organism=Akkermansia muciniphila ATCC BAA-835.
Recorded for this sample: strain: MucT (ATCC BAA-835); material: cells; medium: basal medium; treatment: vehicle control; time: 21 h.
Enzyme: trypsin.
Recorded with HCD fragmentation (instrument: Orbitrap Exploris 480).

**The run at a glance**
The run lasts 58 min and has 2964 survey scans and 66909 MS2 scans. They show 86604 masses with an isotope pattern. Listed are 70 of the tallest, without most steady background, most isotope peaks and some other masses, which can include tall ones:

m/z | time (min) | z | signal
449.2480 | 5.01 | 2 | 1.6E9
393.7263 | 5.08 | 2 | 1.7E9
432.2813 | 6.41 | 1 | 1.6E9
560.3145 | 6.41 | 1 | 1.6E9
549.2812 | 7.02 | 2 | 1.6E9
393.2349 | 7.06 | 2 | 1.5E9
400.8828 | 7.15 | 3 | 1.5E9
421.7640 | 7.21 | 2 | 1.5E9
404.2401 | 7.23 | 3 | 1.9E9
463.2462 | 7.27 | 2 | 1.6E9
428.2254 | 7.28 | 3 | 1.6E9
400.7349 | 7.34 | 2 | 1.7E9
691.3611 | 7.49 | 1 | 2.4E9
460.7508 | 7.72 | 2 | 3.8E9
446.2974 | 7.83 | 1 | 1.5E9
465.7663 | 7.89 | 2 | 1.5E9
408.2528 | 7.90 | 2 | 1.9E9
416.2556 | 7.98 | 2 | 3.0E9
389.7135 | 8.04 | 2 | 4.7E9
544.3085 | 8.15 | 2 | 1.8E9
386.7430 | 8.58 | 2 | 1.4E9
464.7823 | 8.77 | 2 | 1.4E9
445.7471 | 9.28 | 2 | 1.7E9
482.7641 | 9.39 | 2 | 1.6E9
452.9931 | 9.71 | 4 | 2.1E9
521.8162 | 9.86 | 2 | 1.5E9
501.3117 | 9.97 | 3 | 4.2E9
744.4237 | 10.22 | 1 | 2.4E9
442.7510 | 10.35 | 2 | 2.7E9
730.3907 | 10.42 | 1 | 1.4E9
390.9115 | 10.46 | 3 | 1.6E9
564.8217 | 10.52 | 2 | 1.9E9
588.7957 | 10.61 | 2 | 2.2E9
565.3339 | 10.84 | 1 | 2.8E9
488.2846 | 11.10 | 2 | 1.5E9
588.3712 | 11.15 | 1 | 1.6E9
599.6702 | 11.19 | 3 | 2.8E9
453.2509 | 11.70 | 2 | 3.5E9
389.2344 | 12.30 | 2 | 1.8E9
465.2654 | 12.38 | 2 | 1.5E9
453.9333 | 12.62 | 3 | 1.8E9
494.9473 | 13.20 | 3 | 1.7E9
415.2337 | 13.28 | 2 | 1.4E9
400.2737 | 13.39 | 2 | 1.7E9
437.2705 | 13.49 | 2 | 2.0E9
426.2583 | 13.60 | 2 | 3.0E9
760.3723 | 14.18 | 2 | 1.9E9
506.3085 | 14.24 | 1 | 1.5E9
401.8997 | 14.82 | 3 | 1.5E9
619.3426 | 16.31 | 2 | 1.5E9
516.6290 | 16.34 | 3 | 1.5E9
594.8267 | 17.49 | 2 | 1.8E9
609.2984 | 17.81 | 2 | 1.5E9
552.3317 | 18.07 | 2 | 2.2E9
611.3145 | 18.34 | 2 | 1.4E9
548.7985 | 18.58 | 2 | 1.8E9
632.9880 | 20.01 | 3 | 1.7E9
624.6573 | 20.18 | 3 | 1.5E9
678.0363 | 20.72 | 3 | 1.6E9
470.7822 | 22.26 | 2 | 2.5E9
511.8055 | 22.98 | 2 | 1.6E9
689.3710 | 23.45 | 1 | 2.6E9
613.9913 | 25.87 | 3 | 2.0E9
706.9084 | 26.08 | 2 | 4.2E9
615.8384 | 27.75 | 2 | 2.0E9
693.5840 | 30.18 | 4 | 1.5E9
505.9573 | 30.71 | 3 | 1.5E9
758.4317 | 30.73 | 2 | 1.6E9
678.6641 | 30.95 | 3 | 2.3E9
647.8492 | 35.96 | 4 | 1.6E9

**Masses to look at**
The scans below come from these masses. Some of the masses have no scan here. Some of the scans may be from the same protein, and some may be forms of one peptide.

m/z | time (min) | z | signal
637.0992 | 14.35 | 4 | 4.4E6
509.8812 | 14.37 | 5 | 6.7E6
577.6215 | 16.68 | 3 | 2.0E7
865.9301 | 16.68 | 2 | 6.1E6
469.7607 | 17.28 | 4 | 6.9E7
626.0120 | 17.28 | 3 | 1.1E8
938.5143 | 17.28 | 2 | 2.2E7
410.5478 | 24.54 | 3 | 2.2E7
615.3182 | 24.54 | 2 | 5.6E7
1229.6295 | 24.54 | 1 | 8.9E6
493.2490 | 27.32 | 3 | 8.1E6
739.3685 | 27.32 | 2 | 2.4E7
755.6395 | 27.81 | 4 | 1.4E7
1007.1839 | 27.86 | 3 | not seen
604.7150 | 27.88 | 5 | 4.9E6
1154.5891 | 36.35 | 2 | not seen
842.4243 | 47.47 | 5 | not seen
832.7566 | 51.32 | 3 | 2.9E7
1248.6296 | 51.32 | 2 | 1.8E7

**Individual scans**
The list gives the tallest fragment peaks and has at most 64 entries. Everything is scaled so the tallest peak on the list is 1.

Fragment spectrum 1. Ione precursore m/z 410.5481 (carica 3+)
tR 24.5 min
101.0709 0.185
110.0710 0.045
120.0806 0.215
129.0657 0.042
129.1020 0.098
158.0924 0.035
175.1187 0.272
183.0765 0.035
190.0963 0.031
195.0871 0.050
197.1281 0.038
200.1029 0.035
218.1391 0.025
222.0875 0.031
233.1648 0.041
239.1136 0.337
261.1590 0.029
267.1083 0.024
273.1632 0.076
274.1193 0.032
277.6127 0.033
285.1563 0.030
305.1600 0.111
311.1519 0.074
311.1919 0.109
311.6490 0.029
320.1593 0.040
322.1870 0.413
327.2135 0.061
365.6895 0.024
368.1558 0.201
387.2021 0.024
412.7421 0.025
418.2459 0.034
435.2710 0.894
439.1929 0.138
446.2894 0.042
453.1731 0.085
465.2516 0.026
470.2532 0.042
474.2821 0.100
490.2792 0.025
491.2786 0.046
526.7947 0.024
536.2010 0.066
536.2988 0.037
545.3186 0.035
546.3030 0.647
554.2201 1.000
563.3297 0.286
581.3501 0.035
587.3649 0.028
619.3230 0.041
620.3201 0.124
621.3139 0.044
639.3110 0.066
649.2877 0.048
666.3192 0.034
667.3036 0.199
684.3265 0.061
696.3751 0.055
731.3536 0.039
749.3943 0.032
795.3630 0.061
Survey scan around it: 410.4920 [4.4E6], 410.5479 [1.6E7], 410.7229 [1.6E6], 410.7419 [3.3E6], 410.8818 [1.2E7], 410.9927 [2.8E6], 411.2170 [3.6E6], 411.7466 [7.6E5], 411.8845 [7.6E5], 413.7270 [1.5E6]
Peak labels: y1 +R at 175.1187, y2 +F at 322.1870, y3 +L at 435.2710, y3^2+ at 218.1391, y4 +Q at 563.3297, b2 +TH at 239.1136, b3 +E at 368.1558, b4 +A at 439.1929, b5 +D at 554.2201, b5^2+ at 277.6127, b6 +L at 667.3036, b7 +Q at 795.3630, y1-NH3 at 158.0924, y2-NH3 at 305.1600, y3-NH3 at 418.2459, y4-H2O at 545.3186, y4-NH3 at 546.3030, b6-H2O at 649.2877, a6 at 639.3110, internal LF-CO at 233.1648, internal LF at 261.1590, internal HE at 267.1083, internal HEAD at 453.1731, imm. Q at 101.0709, imm. H at 110.0710, imm. F at 120.0806
Peptide: THEADLQLFR
How sure: 99%
Not ruled out: none
Protein: starch synthase (Amuc_1869, B2UN72)

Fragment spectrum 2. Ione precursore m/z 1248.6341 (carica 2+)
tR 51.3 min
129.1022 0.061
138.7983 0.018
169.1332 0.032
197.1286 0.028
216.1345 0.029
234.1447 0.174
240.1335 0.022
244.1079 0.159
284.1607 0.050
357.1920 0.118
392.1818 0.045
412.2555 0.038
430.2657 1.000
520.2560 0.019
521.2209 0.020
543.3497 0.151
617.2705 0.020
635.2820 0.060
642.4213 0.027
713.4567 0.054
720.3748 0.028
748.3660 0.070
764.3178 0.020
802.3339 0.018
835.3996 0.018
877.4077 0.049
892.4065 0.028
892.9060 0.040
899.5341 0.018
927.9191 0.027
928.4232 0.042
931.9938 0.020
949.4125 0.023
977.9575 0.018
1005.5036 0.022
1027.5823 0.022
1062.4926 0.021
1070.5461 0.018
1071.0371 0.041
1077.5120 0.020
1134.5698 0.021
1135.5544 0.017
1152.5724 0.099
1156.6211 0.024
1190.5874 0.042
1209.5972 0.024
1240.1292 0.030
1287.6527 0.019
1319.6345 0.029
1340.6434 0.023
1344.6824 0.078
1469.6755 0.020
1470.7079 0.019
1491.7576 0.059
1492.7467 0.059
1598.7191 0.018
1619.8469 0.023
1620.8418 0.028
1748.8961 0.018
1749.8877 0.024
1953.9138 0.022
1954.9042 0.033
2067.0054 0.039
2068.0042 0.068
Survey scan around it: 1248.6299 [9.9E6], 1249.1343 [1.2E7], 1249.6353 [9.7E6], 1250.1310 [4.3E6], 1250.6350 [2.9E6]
Peak labels: y2 +SK at 234.1447, y4 +PV at 430.2657, y5 +I at 543.3497, y6 +V at 642.4213, y7 +A at 713.4567, y10 +QAD at 1027.5823, y11 +E at 1156.6211, y12 +M at 1287.6527, y13 +G at 1344.6824, y14 +F at 1491.7576, y15 +K at 1619.8469, y16 +E at 1748.8961, b2 +GW at 244.1079, b3 +I at 357.1920, b4 +Y at 520.2560, b5 +D at 635.2820, b6 +I at 748.3660, b7 +E at 877.4077, b8 +K at 1005.5036, b9 +F at 1152.5724, b10 +G at 1209.5972, b11 +M at 1340.6434, b12 +E at 1469.6755, b15^2+ +QAD at 892.4065, b16^2+ +A at 927.9191, b17 +V at 1953.9138, b18 +I at 2067.0054, y1-H2O at 129.1022, y2-H2O at 216.1345, y4-H2O at 412.2555, b5-H2O at 617.2705, b9-H2O at 1134.5698, b9-NH3 at 1135.5544, a6 at 720.3748, internal PV-CO at 169.1332, internal PV at 197.1286, internal PVS at 284.1607, internal IYD at 392.1818, internal YDIE at 521.2209, b15^2+ M+1 at 892.9060, b16^2+ M+1 at 928.4232, y15 M+1 at 1620.8418, y16 M+1 at 1749.8877, b17 M+1 at 1954.9042, b18 M+1 at 2068.0042
Peptide: GWIYDIEKFGMEQADAVIPVSK
How sure: 99%
Not ruled out: none
Protein: starch synthase (Amuc_1869, B2UN72)

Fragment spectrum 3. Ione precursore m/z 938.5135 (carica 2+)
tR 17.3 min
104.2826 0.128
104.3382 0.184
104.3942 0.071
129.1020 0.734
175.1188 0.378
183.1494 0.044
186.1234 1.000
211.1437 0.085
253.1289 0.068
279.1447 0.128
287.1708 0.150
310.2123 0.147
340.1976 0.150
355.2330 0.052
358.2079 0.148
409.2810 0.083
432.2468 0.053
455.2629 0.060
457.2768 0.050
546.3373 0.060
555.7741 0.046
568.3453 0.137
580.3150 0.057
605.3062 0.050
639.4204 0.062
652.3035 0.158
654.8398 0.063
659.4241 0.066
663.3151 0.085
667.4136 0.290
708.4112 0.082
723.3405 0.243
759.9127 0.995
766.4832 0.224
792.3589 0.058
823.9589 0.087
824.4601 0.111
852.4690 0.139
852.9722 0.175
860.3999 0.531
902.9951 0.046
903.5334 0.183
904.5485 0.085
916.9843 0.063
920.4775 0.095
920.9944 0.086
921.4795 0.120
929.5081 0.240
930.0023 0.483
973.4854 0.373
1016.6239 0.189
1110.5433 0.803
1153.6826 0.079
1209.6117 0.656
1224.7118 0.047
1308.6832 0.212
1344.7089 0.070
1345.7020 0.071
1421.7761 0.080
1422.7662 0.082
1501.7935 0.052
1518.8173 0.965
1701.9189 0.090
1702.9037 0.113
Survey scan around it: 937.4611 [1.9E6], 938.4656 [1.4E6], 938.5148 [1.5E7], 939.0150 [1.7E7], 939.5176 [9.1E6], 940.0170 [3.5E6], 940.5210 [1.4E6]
Peak labels: y1 +R at 175.1188, y5 at 652.3035, y6 +A at 723.3405, y7 +H at 860.3999, y8 +L at 973.4854, y9 +H at 1110.5433, y9^2+ at 555.7741, y10 +V at 1209.6117, y10^2+ at 605.3062, y11 +V at 1308.6832, y11^2+ at 654.8398, y12 +L at 1421.7761, y13 +P at 1518.8173, y13^2+ at 759.9127, y14^2+ +K at 823.9589, y15^2+ +G at 852.4690, y16^2+ +T at 902.9951, b4 at 358.2079, b5 +P at 455.2629, b6 +L at 568.3453, b7 +V at 667.4136, b8 +V at 766.4832, b9 +H at 903.5334, b10 +L at 1016.6239, b11 +H at 1153.6826, b12 +A at 1224.7118, b16 at 1701.9189, y13-NH3 at 1501.7935, b4-H2O at 340.1976, a7 at 639.4204, p-H2O^2+ at 929.5081, p-NH3^2+ at 930.0023, internal PL-CO at 183.1494, internal GK at 186.1234, internal PL at 211.1437, internal TGK at 287.1708, internal PLV at 310.2123, internal PLVV at 409.2810, internal PLVVH at 546.3373, internal PLVVHL at 659.4241, y14^2+ M+1 at 824.4601, y15^2+ M+1 at 852.9722
Peptide: ATGKPLVVHLHASQFDR
How sure: 99%
Not ruled out: none
Protein: starch synthase (Amuc_1869, B2UN72)

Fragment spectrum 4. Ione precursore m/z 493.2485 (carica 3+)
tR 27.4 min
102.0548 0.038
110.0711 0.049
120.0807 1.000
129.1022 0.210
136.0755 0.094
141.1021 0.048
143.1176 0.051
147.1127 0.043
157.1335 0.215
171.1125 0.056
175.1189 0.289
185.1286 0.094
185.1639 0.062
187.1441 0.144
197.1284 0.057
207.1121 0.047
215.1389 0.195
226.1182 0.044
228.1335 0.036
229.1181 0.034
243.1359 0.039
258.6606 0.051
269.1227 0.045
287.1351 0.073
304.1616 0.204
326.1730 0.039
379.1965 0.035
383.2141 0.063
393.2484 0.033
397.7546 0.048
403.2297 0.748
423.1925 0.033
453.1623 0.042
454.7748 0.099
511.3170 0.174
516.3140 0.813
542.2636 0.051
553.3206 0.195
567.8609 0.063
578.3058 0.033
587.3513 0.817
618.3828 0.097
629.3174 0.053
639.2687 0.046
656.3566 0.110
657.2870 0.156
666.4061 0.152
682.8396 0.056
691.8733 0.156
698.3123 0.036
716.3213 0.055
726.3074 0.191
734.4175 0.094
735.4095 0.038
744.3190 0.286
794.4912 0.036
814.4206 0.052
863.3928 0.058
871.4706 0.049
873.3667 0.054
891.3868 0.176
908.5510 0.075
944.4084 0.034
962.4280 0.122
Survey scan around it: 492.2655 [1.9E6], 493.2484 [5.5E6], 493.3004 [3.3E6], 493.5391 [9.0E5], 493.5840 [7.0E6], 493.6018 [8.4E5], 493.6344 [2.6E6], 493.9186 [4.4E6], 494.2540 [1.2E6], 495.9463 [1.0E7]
Peak labels: y1 +R at 175.1189, y2 +E at 304.1616, y3 +V at 403.2297, y4 +L at 516.3140, y4^2+ at 258.6606, y5 +A at 587.3513, y6 +F at 734.4175, b3 +KYS at 379.1965, b4 +Y at 542.2636, b5 +D at 657.2870, b6 +S at 744.3190, b7 +F at 891.3868, b8 +A at 962.4280, y2-NH3 at 287.1351, b6-H2O at 726.3074, b8-H2O at 944.4084, a6 at 716.3213, a7 at 863.3928, internal AL-CO at 157.1335, internal AL at 185.1286, internal VE at 229.1181, internal SYDS at 453.1623, imm. E at 102.0548, imm. F at 120.0807, imm. Y at 136.0755
Peptide: KYSYDSFALVER
How sure: 99%
Not ruled out: none
Protein: starch synthase (Amuc_1869, B2UN72)

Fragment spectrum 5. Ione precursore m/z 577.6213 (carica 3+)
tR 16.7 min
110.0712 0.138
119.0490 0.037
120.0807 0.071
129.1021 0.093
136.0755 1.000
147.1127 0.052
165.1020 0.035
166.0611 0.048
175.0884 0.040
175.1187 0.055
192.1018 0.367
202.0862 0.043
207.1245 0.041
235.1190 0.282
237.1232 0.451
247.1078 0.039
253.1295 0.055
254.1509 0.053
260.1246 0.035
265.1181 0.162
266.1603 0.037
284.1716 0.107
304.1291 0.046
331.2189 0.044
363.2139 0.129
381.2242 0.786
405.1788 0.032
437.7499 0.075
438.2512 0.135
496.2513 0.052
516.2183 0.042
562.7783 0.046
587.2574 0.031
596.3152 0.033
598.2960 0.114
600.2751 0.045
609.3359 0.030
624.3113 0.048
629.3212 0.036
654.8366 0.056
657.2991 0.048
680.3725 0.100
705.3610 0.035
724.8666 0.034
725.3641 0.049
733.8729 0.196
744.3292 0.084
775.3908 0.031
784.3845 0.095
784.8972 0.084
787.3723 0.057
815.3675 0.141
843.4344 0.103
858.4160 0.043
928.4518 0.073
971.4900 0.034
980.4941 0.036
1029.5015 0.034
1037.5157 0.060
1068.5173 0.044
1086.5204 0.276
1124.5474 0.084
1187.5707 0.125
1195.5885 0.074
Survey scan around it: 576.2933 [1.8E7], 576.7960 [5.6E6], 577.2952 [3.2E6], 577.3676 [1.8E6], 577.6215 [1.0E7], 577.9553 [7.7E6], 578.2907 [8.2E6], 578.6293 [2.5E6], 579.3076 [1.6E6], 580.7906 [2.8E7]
Peak labels: y1 +K at 147.1127, y2 +H at 284.1716, y3 +P at 381.2242, y4 +D at 496.2513, y5 +I at 609.3359, y6 +A at 680.3725, y7 +Y at 843.4344, y8 +H at 980.4941, y9 +G at 1037.5157, y10 +S at 1124.5474, y10^2+ at 562.7783, y11 +A at 1195.5885, y11^2+ at 598.2960, y12^2+ +I at 654.8366, y13^2+ +T at 705.3610, y14^2+ +G at 733.8729, b2 +YT at 265.1181, y1-H2O at 129.1021, y2-H2O at 266.1603, y3-H2O at 363.2139, y14-H2O^2+ at 724.8666, y14-NH3^2+ at 725.3641, y15-H2O^2+ at 775.3908, b2-H2O at 247.1078, b3-H2O at 304.1291, b4-H2O at 405.1788, a2 at 237.1232, internal PH-CO at 207.1245, internal PH at 235.1190, internal TGT at 260.1246, imm. H at 110.0712, imm. Y at 136.0755
Peptide: YTGTIASGHYAIDPHK
How sure: 99%
Not ruled out: none
Protein: starch synthase (Amuc_1869, B2UN72)

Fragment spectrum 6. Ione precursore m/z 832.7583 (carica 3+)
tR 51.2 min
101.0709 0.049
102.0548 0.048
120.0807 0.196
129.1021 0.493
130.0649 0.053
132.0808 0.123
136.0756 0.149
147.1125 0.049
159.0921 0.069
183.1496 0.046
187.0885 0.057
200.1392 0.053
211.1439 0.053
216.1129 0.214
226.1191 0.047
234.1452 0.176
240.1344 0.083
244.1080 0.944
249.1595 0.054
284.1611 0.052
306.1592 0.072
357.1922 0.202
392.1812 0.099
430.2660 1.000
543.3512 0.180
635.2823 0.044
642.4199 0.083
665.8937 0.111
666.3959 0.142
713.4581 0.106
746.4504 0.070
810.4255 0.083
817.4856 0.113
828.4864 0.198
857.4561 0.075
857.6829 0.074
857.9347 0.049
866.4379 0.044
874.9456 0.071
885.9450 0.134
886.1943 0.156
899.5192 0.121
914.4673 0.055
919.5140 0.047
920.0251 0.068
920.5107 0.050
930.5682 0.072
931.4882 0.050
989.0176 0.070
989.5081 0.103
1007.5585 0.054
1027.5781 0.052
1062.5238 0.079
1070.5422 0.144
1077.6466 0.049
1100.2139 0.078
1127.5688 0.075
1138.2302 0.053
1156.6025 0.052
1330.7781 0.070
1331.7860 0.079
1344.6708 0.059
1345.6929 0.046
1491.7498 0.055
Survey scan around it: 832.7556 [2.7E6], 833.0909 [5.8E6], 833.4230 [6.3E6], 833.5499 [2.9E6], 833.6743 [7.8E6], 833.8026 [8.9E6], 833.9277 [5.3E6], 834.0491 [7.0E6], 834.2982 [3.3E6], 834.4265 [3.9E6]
Same neutral mass as scan 2, in a different charge state and at about the same time. The peaks in common include scan 2's y2, y4, y5, y6, y7, y10, y13 and y14.
Peak labels: y1 +K at 147.1125, y2 +S at 234.1452, y4 +PV at 430.2660, y5 +I at 543.3512, y6 +V at 642.4199, y7 +A at 713.4581, y8 +D at 828.4864, y9 +A at 899.5192, y10 +Q at 1027.5781, y13 +GME at 1344.6708, y14 +F at 1491.7498, y15^2+ +K at 810.4255, y16^2+ +E at 874.9456, y17^2+ +I at 931.4882, y19^2+ +YD at 1070.5422, b2 +GW at 244.1080, b3 +I at 357.1922, b5 +YD at 635.2823, y1-H2O at 129.1021, y16-NH3^2+ at 866.4379, a2 at 216.1129, internal IP-CO at 183.1496, internal IP at 211.1439, internal PVS at 284.1611, internal IYD at 392.1812, imm. Q at 101.0709, imm. E at 102.0548, imm. F at 120.0807, imm. Y at 136.0756, imm. W at 159.0921
Peptide: GWIYDIEKFGMEQADAVIPVSK
How sure: 99%
Not ruled out: none
Protein: starch synthase (Amuc_1869, B2UN72)

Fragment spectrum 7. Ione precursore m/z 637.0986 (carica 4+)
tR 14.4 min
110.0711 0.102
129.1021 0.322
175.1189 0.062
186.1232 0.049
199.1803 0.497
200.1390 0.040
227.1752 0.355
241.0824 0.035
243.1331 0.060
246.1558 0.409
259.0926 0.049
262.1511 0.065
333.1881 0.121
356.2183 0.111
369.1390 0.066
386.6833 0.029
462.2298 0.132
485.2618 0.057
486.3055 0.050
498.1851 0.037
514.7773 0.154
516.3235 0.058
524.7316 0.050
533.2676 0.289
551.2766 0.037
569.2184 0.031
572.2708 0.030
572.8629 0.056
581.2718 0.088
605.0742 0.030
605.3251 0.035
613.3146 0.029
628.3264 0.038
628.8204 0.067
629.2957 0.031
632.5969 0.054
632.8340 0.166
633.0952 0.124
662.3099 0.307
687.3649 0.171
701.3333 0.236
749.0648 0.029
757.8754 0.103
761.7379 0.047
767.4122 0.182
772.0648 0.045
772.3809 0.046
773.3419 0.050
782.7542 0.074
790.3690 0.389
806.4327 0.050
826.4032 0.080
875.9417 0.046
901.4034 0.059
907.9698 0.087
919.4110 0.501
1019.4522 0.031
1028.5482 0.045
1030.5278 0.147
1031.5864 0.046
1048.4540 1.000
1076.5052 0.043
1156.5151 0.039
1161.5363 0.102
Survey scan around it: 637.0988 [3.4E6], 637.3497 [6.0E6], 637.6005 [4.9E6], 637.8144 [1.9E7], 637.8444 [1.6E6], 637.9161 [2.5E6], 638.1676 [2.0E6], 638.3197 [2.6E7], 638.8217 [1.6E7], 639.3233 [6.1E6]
Peak labels: y1 +R at 175.1189, y2 +A at 246.1558, y13^2+ at 701.3333, y14^2+ +L at 757.8754, y15^2+ +H at 826.4032, y15^3+ at 551.2766, y16^2+ +V at 875.9417, y19^2+ +PLV at 1030.5278, y19^3+ at 687.3649, y21^3+ +GK at 749.0648, y22^3+ +T at 782.7542, y23^3+ +A at 806.4327, y23^4+ at 605.0742, b2 +KA at 200.1390, b5 +TGK at 486.3055, b10^2+ at 516.3235, b11^2+ +L at 572.8629, b22^3+ at 767.4122, p-H2O^4+ at 632.5969, p-NH3^4+ at 632.8340, imm. H at 110.0711, y23^4+ M+1 at 605.3251
Peptide: KATGKPLVVHLHASQFDRAGADAR
How sure: 90%
Not ruled out: none
Protein: starch synthase (Amuc_1869, B2UN72)
Probably co-isolated: LLEEQEAEASR, charge 2, m/z 637.81; its peaks: b2 at 227.1752, y2 at 262.1511, y3 at 333.1881, b3 at 356.2183, y4 at 462.2298, b4 at 485.2618, y5 at 533.2676, b5 at 613.3146, y6 at 662.3099, y7 at 790.3690, y8 at 919.4110, y9 at 1048.4540, y10 at 1161.5363

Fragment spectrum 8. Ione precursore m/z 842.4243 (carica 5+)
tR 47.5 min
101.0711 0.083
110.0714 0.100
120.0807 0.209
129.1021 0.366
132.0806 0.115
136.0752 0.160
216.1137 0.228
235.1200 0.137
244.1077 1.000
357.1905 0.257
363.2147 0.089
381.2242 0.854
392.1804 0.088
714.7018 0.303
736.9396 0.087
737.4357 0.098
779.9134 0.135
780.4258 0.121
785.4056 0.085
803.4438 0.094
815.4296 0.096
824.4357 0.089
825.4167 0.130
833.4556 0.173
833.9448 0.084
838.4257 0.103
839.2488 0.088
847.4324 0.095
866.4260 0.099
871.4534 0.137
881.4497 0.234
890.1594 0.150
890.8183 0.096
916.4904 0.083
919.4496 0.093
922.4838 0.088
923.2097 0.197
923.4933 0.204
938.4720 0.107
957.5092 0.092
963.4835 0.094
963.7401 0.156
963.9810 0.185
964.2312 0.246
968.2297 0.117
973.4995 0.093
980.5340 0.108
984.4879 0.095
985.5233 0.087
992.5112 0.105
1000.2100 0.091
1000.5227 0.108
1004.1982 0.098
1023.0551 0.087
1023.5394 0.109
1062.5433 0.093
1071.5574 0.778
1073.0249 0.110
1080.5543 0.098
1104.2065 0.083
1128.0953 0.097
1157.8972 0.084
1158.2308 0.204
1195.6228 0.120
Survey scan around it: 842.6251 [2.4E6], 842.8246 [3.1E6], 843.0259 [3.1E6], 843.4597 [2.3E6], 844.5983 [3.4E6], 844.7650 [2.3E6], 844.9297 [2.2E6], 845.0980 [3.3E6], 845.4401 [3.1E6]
Peak labels: y3 +PHK at 381.2242, y18^2+ at 973.4995, y20^2+ +PV at 1071.5574, y20^3+ at 714.7018, y21^2+ +I at 1128.0953, y24^3+ +DAV at 847.4324, b2 +GW at 244.1077, b3 +I at 357.1905, y1-H2O at 129.1021, y3-H2O at 363.2147, y7-H2O at 825.4167, y8-NH3 at 963.4835, y20-H2O^2+ at 1062.5433, a2 at 216.1137, internal PH at 235.1200, internal IYD at 392.1804, imm. Q at 101.0711, imm. H at 110.0714, imm. F at 120.0807, imm. Y at 136.0752
Peptide: GWIYDIEKFGMEQADAVIPVSKYTGTIASGHYAIDPHK
How sure: 60%
Not ruled out: none
Protein: starch synthase (Amuc_1869, B2UN72), if the peptide is right

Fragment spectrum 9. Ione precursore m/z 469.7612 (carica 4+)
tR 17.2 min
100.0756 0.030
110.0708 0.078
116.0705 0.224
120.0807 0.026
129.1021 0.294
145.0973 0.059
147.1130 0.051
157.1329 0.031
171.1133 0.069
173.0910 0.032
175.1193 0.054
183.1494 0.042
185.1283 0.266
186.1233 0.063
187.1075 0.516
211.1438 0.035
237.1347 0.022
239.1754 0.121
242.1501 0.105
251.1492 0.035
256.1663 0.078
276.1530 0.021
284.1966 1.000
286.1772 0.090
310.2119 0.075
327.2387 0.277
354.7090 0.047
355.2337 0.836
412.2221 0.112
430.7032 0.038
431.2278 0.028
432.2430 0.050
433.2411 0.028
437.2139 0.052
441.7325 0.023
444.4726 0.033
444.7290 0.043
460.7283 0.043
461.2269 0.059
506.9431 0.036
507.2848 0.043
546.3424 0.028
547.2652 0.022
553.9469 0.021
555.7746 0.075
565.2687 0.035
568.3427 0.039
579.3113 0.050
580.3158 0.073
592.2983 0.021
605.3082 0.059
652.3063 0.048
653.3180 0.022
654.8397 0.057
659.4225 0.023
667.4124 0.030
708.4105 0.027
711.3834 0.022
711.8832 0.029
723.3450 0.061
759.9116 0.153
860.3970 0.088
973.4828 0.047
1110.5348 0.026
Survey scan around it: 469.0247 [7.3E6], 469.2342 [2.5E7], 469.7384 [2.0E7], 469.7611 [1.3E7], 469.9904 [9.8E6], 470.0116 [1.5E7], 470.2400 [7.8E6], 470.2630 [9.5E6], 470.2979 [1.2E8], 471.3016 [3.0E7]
The same neutral mass as scan 3, in a different charge state and at about the same time. Recurring here: scan 3's y6, y7, y8, y9, y9^2+, y10^2+, y11^2+ and y13^2+.
Peak labels: y1 +R at 175.1193, y3 +FD at 437.2139, y4 +Q at 565.2687, y5 +S at 652.3063, y6 +A at 723.3450, y7 +H at 860.3970, y7^2+ at 430.7032, y8 +L at 973.4828, y9 +H at 1110.5348, y9^2+ at 555.7746, y10^2+ +V at 605.3082, y11^2+ +V at 654.8397, y12^2+ +L at 711.3834, y13^2+ +P at 759.9116, y13^3+ at 506.9431, b2 +AT at 173.0910, b6 at 568.3427, b7 +V at 667.4124, y4-H2O at 547.2652, a2 at 145.0973, imm. H at 110.0708, imm. F at 120.0807, y12^2+ M+1 at 711.8832
Peptide: ATGKPLVVHLHASQFDR
How sure: 99%
Not ruled out: none
Protein: starch synthase (Amuc_1869, B2UN72)

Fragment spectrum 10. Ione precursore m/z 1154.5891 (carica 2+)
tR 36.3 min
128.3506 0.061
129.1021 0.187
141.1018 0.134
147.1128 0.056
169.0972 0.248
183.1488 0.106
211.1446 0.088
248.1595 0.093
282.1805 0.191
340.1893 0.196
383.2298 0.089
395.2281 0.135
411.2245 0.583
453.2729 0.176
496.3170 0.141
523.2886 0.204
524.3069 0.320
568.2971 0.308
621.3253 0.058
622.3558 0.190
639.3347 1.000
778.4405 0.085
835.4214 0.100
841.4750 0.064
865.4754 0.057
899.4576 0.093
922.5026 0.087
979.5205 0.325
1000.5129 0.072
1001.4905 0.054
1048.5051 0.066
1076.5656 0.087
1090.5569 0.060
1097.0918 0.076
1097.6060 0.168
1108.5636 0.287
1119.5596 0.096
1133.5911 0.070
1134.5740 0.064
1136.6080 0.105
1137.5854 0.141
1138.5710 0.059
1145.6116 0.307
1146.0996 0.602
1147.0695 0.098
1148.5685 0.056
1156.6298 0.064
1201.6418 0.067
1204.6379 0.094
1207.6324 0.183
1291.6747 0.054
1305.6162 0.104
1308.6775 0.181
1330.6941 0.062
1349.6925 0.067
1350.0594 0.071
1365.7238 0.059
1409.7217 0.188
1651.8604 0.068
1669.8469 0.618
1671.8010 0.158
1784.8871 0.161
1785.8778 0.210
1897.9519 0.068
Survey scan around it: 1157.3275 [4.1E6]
Peak labels: y1 +K at 147.1128, y2 +T at 248.1595, y3 +F at 395.2281, y4 +Q at 523.2886, y5 +V at 622.3558, y7 +GV at 778.4405, y8 +S at 865.4754, y9 +G at 922.5026, y10 +G at 979.5205, y11 +E at 1108.5636, y12 +V at 1207.6324, y13 +T at 1308.6775, y14 +T at 1409.7217, y16 +PY at 1669.8469, y16^2+ at 835.4214, y17 +D at 1784.8871, y18 +L at 1897.9519, b2 +AP at 169.0972, b3 +I at 282.1805, b4 +E at 411.2245, b5 +L at 524.3069, b6 +D at 639.3347, b8 +PY at 899.4576, b9 +T at 1000.5129, b18 at 1785.8778, y1-H2O at 129.1021, y11-H2O at 1090.5569, b6-H2O at 621.3253, a2 at 141.1018, a4 at 383.2298, internal PI-CO at 183.1488, internal PI at 211.1446, internal PIE at 340.1893, internal PIEL at 453.2729, internal PIELD at 568.2971
Peptide: APIELDPYTTVEGGSGVVQFTK
How sure: 99%
Not ruled out: none
Protein: starch synthase (Amuc_1869, B2UN72)

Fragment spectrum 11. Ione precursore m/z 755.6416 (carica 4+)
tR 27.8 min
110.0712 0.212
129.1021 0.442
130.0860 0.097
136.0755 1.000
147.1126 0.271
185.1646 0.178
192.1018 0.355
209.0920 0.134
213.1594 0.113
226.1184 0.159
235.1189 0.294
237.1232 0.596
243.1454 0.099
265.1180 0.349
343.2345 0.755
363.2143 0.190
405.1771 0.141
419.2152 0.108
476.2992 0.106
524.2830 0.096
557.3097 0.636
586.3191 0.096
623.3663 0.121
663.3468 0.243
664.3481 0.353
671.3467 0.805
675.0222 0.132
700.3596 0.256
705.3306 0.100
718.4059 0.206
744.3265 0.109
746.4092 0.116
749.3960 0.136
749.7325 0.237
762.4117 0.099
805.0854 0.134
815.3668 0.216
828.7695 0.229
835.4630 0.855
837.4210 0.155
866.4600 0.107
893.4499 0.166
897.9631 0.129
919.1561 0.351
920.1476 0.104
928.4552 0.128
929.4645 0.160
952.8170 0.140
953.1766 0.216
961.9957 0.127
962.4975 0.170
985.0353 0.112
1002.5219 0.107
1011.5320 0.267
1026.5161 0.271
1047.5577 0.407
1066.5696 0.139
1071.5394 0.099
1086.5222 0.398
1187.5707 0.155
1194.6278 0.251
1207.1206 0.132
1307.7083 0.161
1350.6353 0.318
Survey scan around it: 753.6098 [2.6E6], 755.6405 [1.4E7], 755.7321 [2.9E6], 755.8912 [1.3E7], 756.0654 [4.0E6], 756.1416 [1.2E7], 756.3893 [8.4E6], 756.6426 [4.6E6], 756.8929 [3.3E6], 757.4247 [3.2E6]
Compared with scan 5, the neutral mass is about 1288.70 Da heavier. Shared peaks include that scan's b2 and y1. Moved by the same mass, divided by the ion's charge: that scan's y10^2+ to 1207.1206 (y22^2+ here).
Peak labels: y1 +K at 147.1126, y3 +PV at 343.2345, y6 +GAD at 586.3191, y7 +N at 700.3596, y8 +H at 837.4210, y8^2+ at 419.2152, y10 +PI at 1047.5577, y10^2+ at 524.2830, y11 +F at 1194.6278, y12 +I at 1307.7083, y13^2+ +K at 718.4059, y15^2+ +PH at 835.4630, y15^3+ at 557.3097, y18^2+ +AID at 985.0353, y19^2+ +Y at 1066.5696, y22^2+ +SGH at 1207.1206, y22^3+ at 805.0854, y23^3+ +A at 828.7695, y24^3+ +I at 866.4600, y26^3+ +GT at 919.1561, b2 +YT at 265.1180, b13 at 1350.6353, y1-H2O at 129.1021, y1-NH3 at 130.0860, b4-H2O at 405.1771, b19-H2O^2+ at 1026.5161, a2 at 237.1232, internal PH at 235.1189, internal PHK at 363.2143, internal PHKI at 476.2992, internal PHKIF at 623.3663, imm. H at 110.0712, imm. Y at 136.0755
Peptide: YTGTIASGHYAIDPHKIFPIHNGADPVK
How sure: 99%
Not ruled out: none
Protein: starch synthase (Amuc_1869, B2UN72)

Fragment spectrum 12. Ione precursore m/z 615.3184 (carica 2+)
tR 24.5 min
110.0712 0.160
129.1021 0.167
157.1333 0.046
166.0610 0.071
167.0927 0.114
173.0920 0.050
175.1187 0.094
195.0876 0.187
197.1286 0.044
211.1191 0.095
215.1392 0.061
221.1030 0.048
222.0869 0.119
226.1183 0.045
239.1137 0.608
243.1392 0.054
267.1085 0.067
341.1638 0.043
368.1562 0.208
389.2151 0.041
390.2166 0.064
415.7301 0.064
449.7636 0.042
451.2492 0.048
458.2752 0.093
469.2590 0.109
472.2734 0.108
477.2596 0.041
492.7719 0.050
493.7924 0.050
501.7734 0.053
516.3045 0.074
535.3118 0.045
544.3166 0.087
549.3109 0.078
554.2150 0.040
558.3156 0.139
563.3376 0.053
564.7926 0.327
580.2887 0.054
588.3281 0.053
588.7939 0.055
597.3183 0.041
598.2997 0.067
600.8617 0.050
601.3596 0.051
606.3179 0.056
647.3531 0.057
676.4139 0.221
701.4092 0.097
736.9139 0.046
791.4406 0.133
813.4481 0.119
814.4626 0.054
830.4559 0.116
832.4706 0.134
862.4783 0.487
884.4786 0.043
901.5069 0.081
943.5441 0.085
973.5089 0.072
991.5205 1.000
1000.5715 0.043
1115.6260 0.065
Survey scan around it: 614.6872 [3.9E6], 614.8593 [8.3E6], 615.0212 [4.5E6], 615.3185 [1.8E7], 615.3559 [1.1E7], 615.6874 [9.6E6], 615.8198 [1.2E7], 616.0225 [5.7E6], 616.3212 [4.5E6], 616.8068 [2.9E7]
Same neutral mass as scan 1, at another charge and at about the same time. Recurring here: that scan's b2, b3, b5 and y1.
Peak labels: y1 +R at 175.1187, y5 at 676.4139, y6 +D at 791.4406, y7 +A at 862.4783, y8 +E at 991.5205, y9^2+ +H at 564.7926, b2 +TH at 239.1137, b3 +E at 368.1562, b5 +AD at 554.2150, y8-H2O at 973.5089, b2-H2O at 221.1030, a2 at 211.1191, p-H2O^2+ at 606.3179, internal HE at 267.1085, internal QLF at 389.2151, imm. H at 110.0712
Peptide: THEADLQLFR
How sure: 99%
Not ruled out: none
Protein: starch synthase (Amuc_1869, B2UN72)

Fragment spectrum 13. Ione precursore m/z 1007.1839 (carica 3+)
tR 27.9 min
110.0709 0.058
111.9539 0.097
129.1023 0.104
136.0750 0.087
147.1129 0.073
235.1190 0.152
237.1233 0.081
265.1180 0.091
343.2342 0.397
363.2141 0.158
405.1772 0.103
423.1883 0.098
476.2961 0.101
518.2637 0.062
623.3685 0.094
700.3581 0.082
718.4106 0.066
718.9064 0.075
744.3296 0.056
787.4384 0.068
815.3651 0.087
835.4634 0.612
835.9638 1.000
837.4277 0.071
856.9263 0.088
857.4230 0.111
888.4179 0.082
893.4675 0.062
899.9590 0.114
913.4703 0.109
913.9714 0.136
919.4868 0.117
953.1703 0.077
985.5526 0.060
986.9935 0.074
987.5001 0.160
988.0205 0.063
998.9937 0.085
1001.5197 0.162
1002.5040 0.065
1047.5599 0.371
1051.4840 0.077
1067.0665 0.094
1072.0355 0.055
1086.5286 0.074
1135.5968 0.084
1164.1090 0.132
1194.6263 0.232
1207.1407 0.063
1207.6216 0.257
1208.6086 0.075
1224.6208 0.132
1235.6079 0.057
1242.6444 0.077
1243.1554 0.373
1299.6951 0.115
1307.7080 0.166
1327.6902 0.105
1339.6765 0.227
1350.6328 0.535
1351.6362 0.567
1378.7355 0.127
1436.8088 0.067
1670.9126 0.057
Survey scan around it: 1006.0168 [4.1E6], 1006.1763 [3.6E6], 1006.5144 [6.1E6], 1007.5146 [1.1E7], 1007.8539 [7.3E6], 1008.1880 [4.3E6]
The same neutral mass as scan 11, at another charge and at about the same time. Shared peaks include that scan's y3, y7, y8, y10, y11, y12, y13^2+ and y15^2+.
Peak labels: y1 +K at 147.1129, y3 +PV at 343.2342, y7 at 700.3581, y8 +H at 837.4277, y10 +PI at 1047.5599, y11 +F at 1194.6263, y12 +I at 1307.7080, y13^2+ +K at 718.4106, y15^2+ +PH at 835.4634, y23^2+ at 1242.6444, b2 +YT at 265.1180, b4 +GT at 423.1883, b9 at 888.4179, b10 +Y at 1051.4840, b12 +AI at 1235.6079, b13 +D at 1350.6328, b16^2+ +PHK at 856.9263, b17^2+ +I at 913.4703, b18^2+ +F at 986.9935, y1-H2O at 129.1023, b4-H2O at 405.1772, b5-H2O at 518.2637, b22-H2O^2+ at 1208.6086, a2 at 237.1233, p-NH3^3+ at 1001.5197, internal PH at 235.1190, internal PHK at 363.2141, internal PHKI at 476.2961, internal PHKIF at 623.3685, imm. H at 110.0709, imm. Y at 136.0750, y13^2+ M+1 at 718.9064, y15^2+ M+1 at 835.9638, b16^2+ M+1 at 857.4230, b17^2+ M+1 at 913.9714, b18^2+ M+1 at 987.5001, b13 M+1 at 1351.6362
Peptide: YTGTIASGHYAIDPHKIFPIHNGADPVK
How sure: 99%
Not ruled out: none
Protein: starch synthase (Amuc_1869, B2UN72)

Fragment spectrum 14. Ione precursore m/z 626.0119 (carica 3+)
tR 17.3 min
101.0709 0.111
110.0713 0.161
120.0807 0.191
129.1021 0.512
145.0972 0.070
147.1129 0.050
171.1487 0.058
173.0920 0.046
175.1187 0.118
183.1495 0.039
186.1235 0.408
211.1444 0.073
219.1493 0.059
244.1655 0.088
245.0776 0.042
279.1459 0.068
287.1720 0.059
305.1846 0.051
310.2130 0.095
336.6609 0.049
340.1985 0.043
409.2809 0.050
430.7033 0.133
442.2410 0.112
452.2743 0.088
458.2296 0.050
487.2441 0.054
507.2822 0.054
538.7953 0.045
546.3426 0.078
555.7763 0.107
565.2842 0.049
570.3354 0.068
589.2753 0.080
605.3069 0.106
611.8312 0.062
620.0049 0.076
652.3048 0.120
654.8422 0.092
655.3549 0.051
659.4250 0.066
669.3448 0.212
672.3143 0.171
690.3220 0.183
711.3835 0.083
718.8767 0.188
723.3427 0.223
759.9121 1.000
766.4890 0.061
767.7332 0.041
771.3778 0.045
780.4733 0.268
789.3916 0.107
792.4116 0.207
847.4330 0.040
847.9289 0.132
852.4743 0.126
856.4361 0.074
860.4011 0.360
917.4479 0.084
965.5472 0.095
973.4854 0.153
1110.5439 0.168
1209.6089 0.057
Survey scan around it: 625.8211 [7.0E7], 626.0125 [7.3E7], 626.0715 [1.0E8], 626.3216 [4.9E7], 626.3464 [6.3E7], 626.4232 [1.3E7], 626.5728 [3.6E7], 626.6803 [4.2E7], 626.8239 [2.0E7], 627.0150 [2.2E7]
Same neutral mass as scan 3, in a different charge state and at about the same time. The peaks in common include that scan's y8, y9, y9^2+, y10, y10^2+, y11^2+, y13^2+ and y15^2+.
Peak labels: y1 +R at 175.1187, y5 at 652.3048, y6 +A at 723.3427, y7 +H at 860.4011, y7^2+ at 430.7033, y8 +L at 973.4854, y8^2+ at 487.2441, y9 +H at 1110.5439, y9^2+ at 555.7763, y10 +V at 1209.6089, y10^2+ at 605.3069, y11^2+ +V at 654.8422, y12^2+ +L at 711.3835, y13^2+ +P at 759.9121, y15^2+ +GK at 852.4743, b2 +AT at 173.0920, b8 at 766.4890, b9^2+ +H at 452.2743, b4-H2O at 340.1985, a2 at 145.0972, p-H2O^3+ at 620.0049, internal PL-CO at 183.1495, internal GK at 186.1235, internal PL at 211.1444, internal TGK at 287.1720, internal PLV at 310.2130, internal PLVV at 409.2809, internal PLVVH at 546.3426, internal PLVVHL at 659.4250, imm. Q at 101.0709, imm. H at 110.0713, imm. F at 120.0807
Peptide: ATGKPLVVHLHASQFDR
How sure: 99%
Not ruled out: none
Protein: starch synthase (Amuc_1869, B2UN72)
Probably co-isolated: KNNTMTVQFVDEQGQPIKHSAK, charge 4, m/z 625.82; its peaks: y1 at 147.1129, y3 at 305.1846, y4 at 442.2410, y5 at 570.3354, b5 at 589.2753, b6 at 690.3220, y7 at 780.4733, b7 at 789.3916, b8 at 917.4479, y9 at 965.5472

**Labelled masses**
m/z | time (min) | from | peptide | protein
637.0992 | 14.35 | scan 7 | KATGKPLVVHLHASQFDRAGADAR | starch synthase (B2UN72)
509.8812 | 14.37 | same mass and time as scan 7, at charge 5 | KATGKPLVVHLHASQFDRAGADAR | starch synthase (B2UN72)
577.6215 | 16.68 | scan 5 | YTGTIASGHYAIDPHK | starch synthase (B2UN72)
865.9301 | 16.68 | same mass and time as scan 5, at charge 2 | YTGTIASGHYAIDPHK | starch synthase (B2UN72)
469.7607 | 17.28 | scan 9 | ATGKPLVVHLHASQFDR | starch synthase (B2UN72)
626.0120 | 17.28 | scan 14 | ATGKPLVVHLHASQFDR | starch synthase (B2UN72)
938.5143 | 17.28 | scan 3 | ATGKPLVVHLHASQFDR | starch synthase (B2UN72)
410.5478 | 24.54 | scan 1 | THEADLQLFR | starch synthase (B2UN72)
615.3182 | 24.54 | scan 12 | THEADLQLFR | starch synthase (B2UN72)
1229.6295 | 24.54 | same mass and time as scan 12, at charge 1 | THEADLQLFR | starch synthase (B2UN72)
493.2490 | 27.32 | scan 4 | KYSYDSFALVER | starch synthase (B2UN72)
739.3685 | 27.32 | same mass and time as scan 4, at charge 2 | KYSYDSFALVER | starch synthase (B2UN72)
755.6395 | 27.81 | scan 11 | YTGTIASGHYAIDPHKIFPIHNGADPVK | starch synthase (B2UN72)
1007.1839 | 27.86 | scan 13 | YTGTIASGHYAIDPHKIFPIHNGADPVK | starch synthase (B2UN72)
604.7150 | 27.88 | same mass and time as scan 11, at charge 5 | YTGTIASGHYAIDPHKIFPIHNGADPVK | starch synthase (B2UN72)
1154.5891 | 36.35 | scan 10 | APIELDPYTTVEGGSGVVQFTK | starch synthase (B2UN72)
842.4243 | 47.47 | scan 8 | GWIYDIEKFGMEQADAVIPVSKYTGTIASGHYAIDPHK (uncertain) | starch synthase (B2UN72), if the peptide is right
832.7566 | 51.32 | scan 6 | GWIYDIEKFGMEQADAVIPVSK | starch synthase (B2UN72)
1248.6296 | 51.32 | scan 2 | GWIYDIEKFGMEQADAVIPVSK | starch synthase (B2UN72)

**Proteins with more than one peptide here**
- Scans 1, 2, 3, 4, 5, 6, 7, 9, 10, 11, 12, 13 and 14: 8 peptides of starch synthase (Amuc_1869, B2UN72). These scans cover residues 73-106, 115-124 and 173-246 of its 432 residues. Scan 8 may belong here too.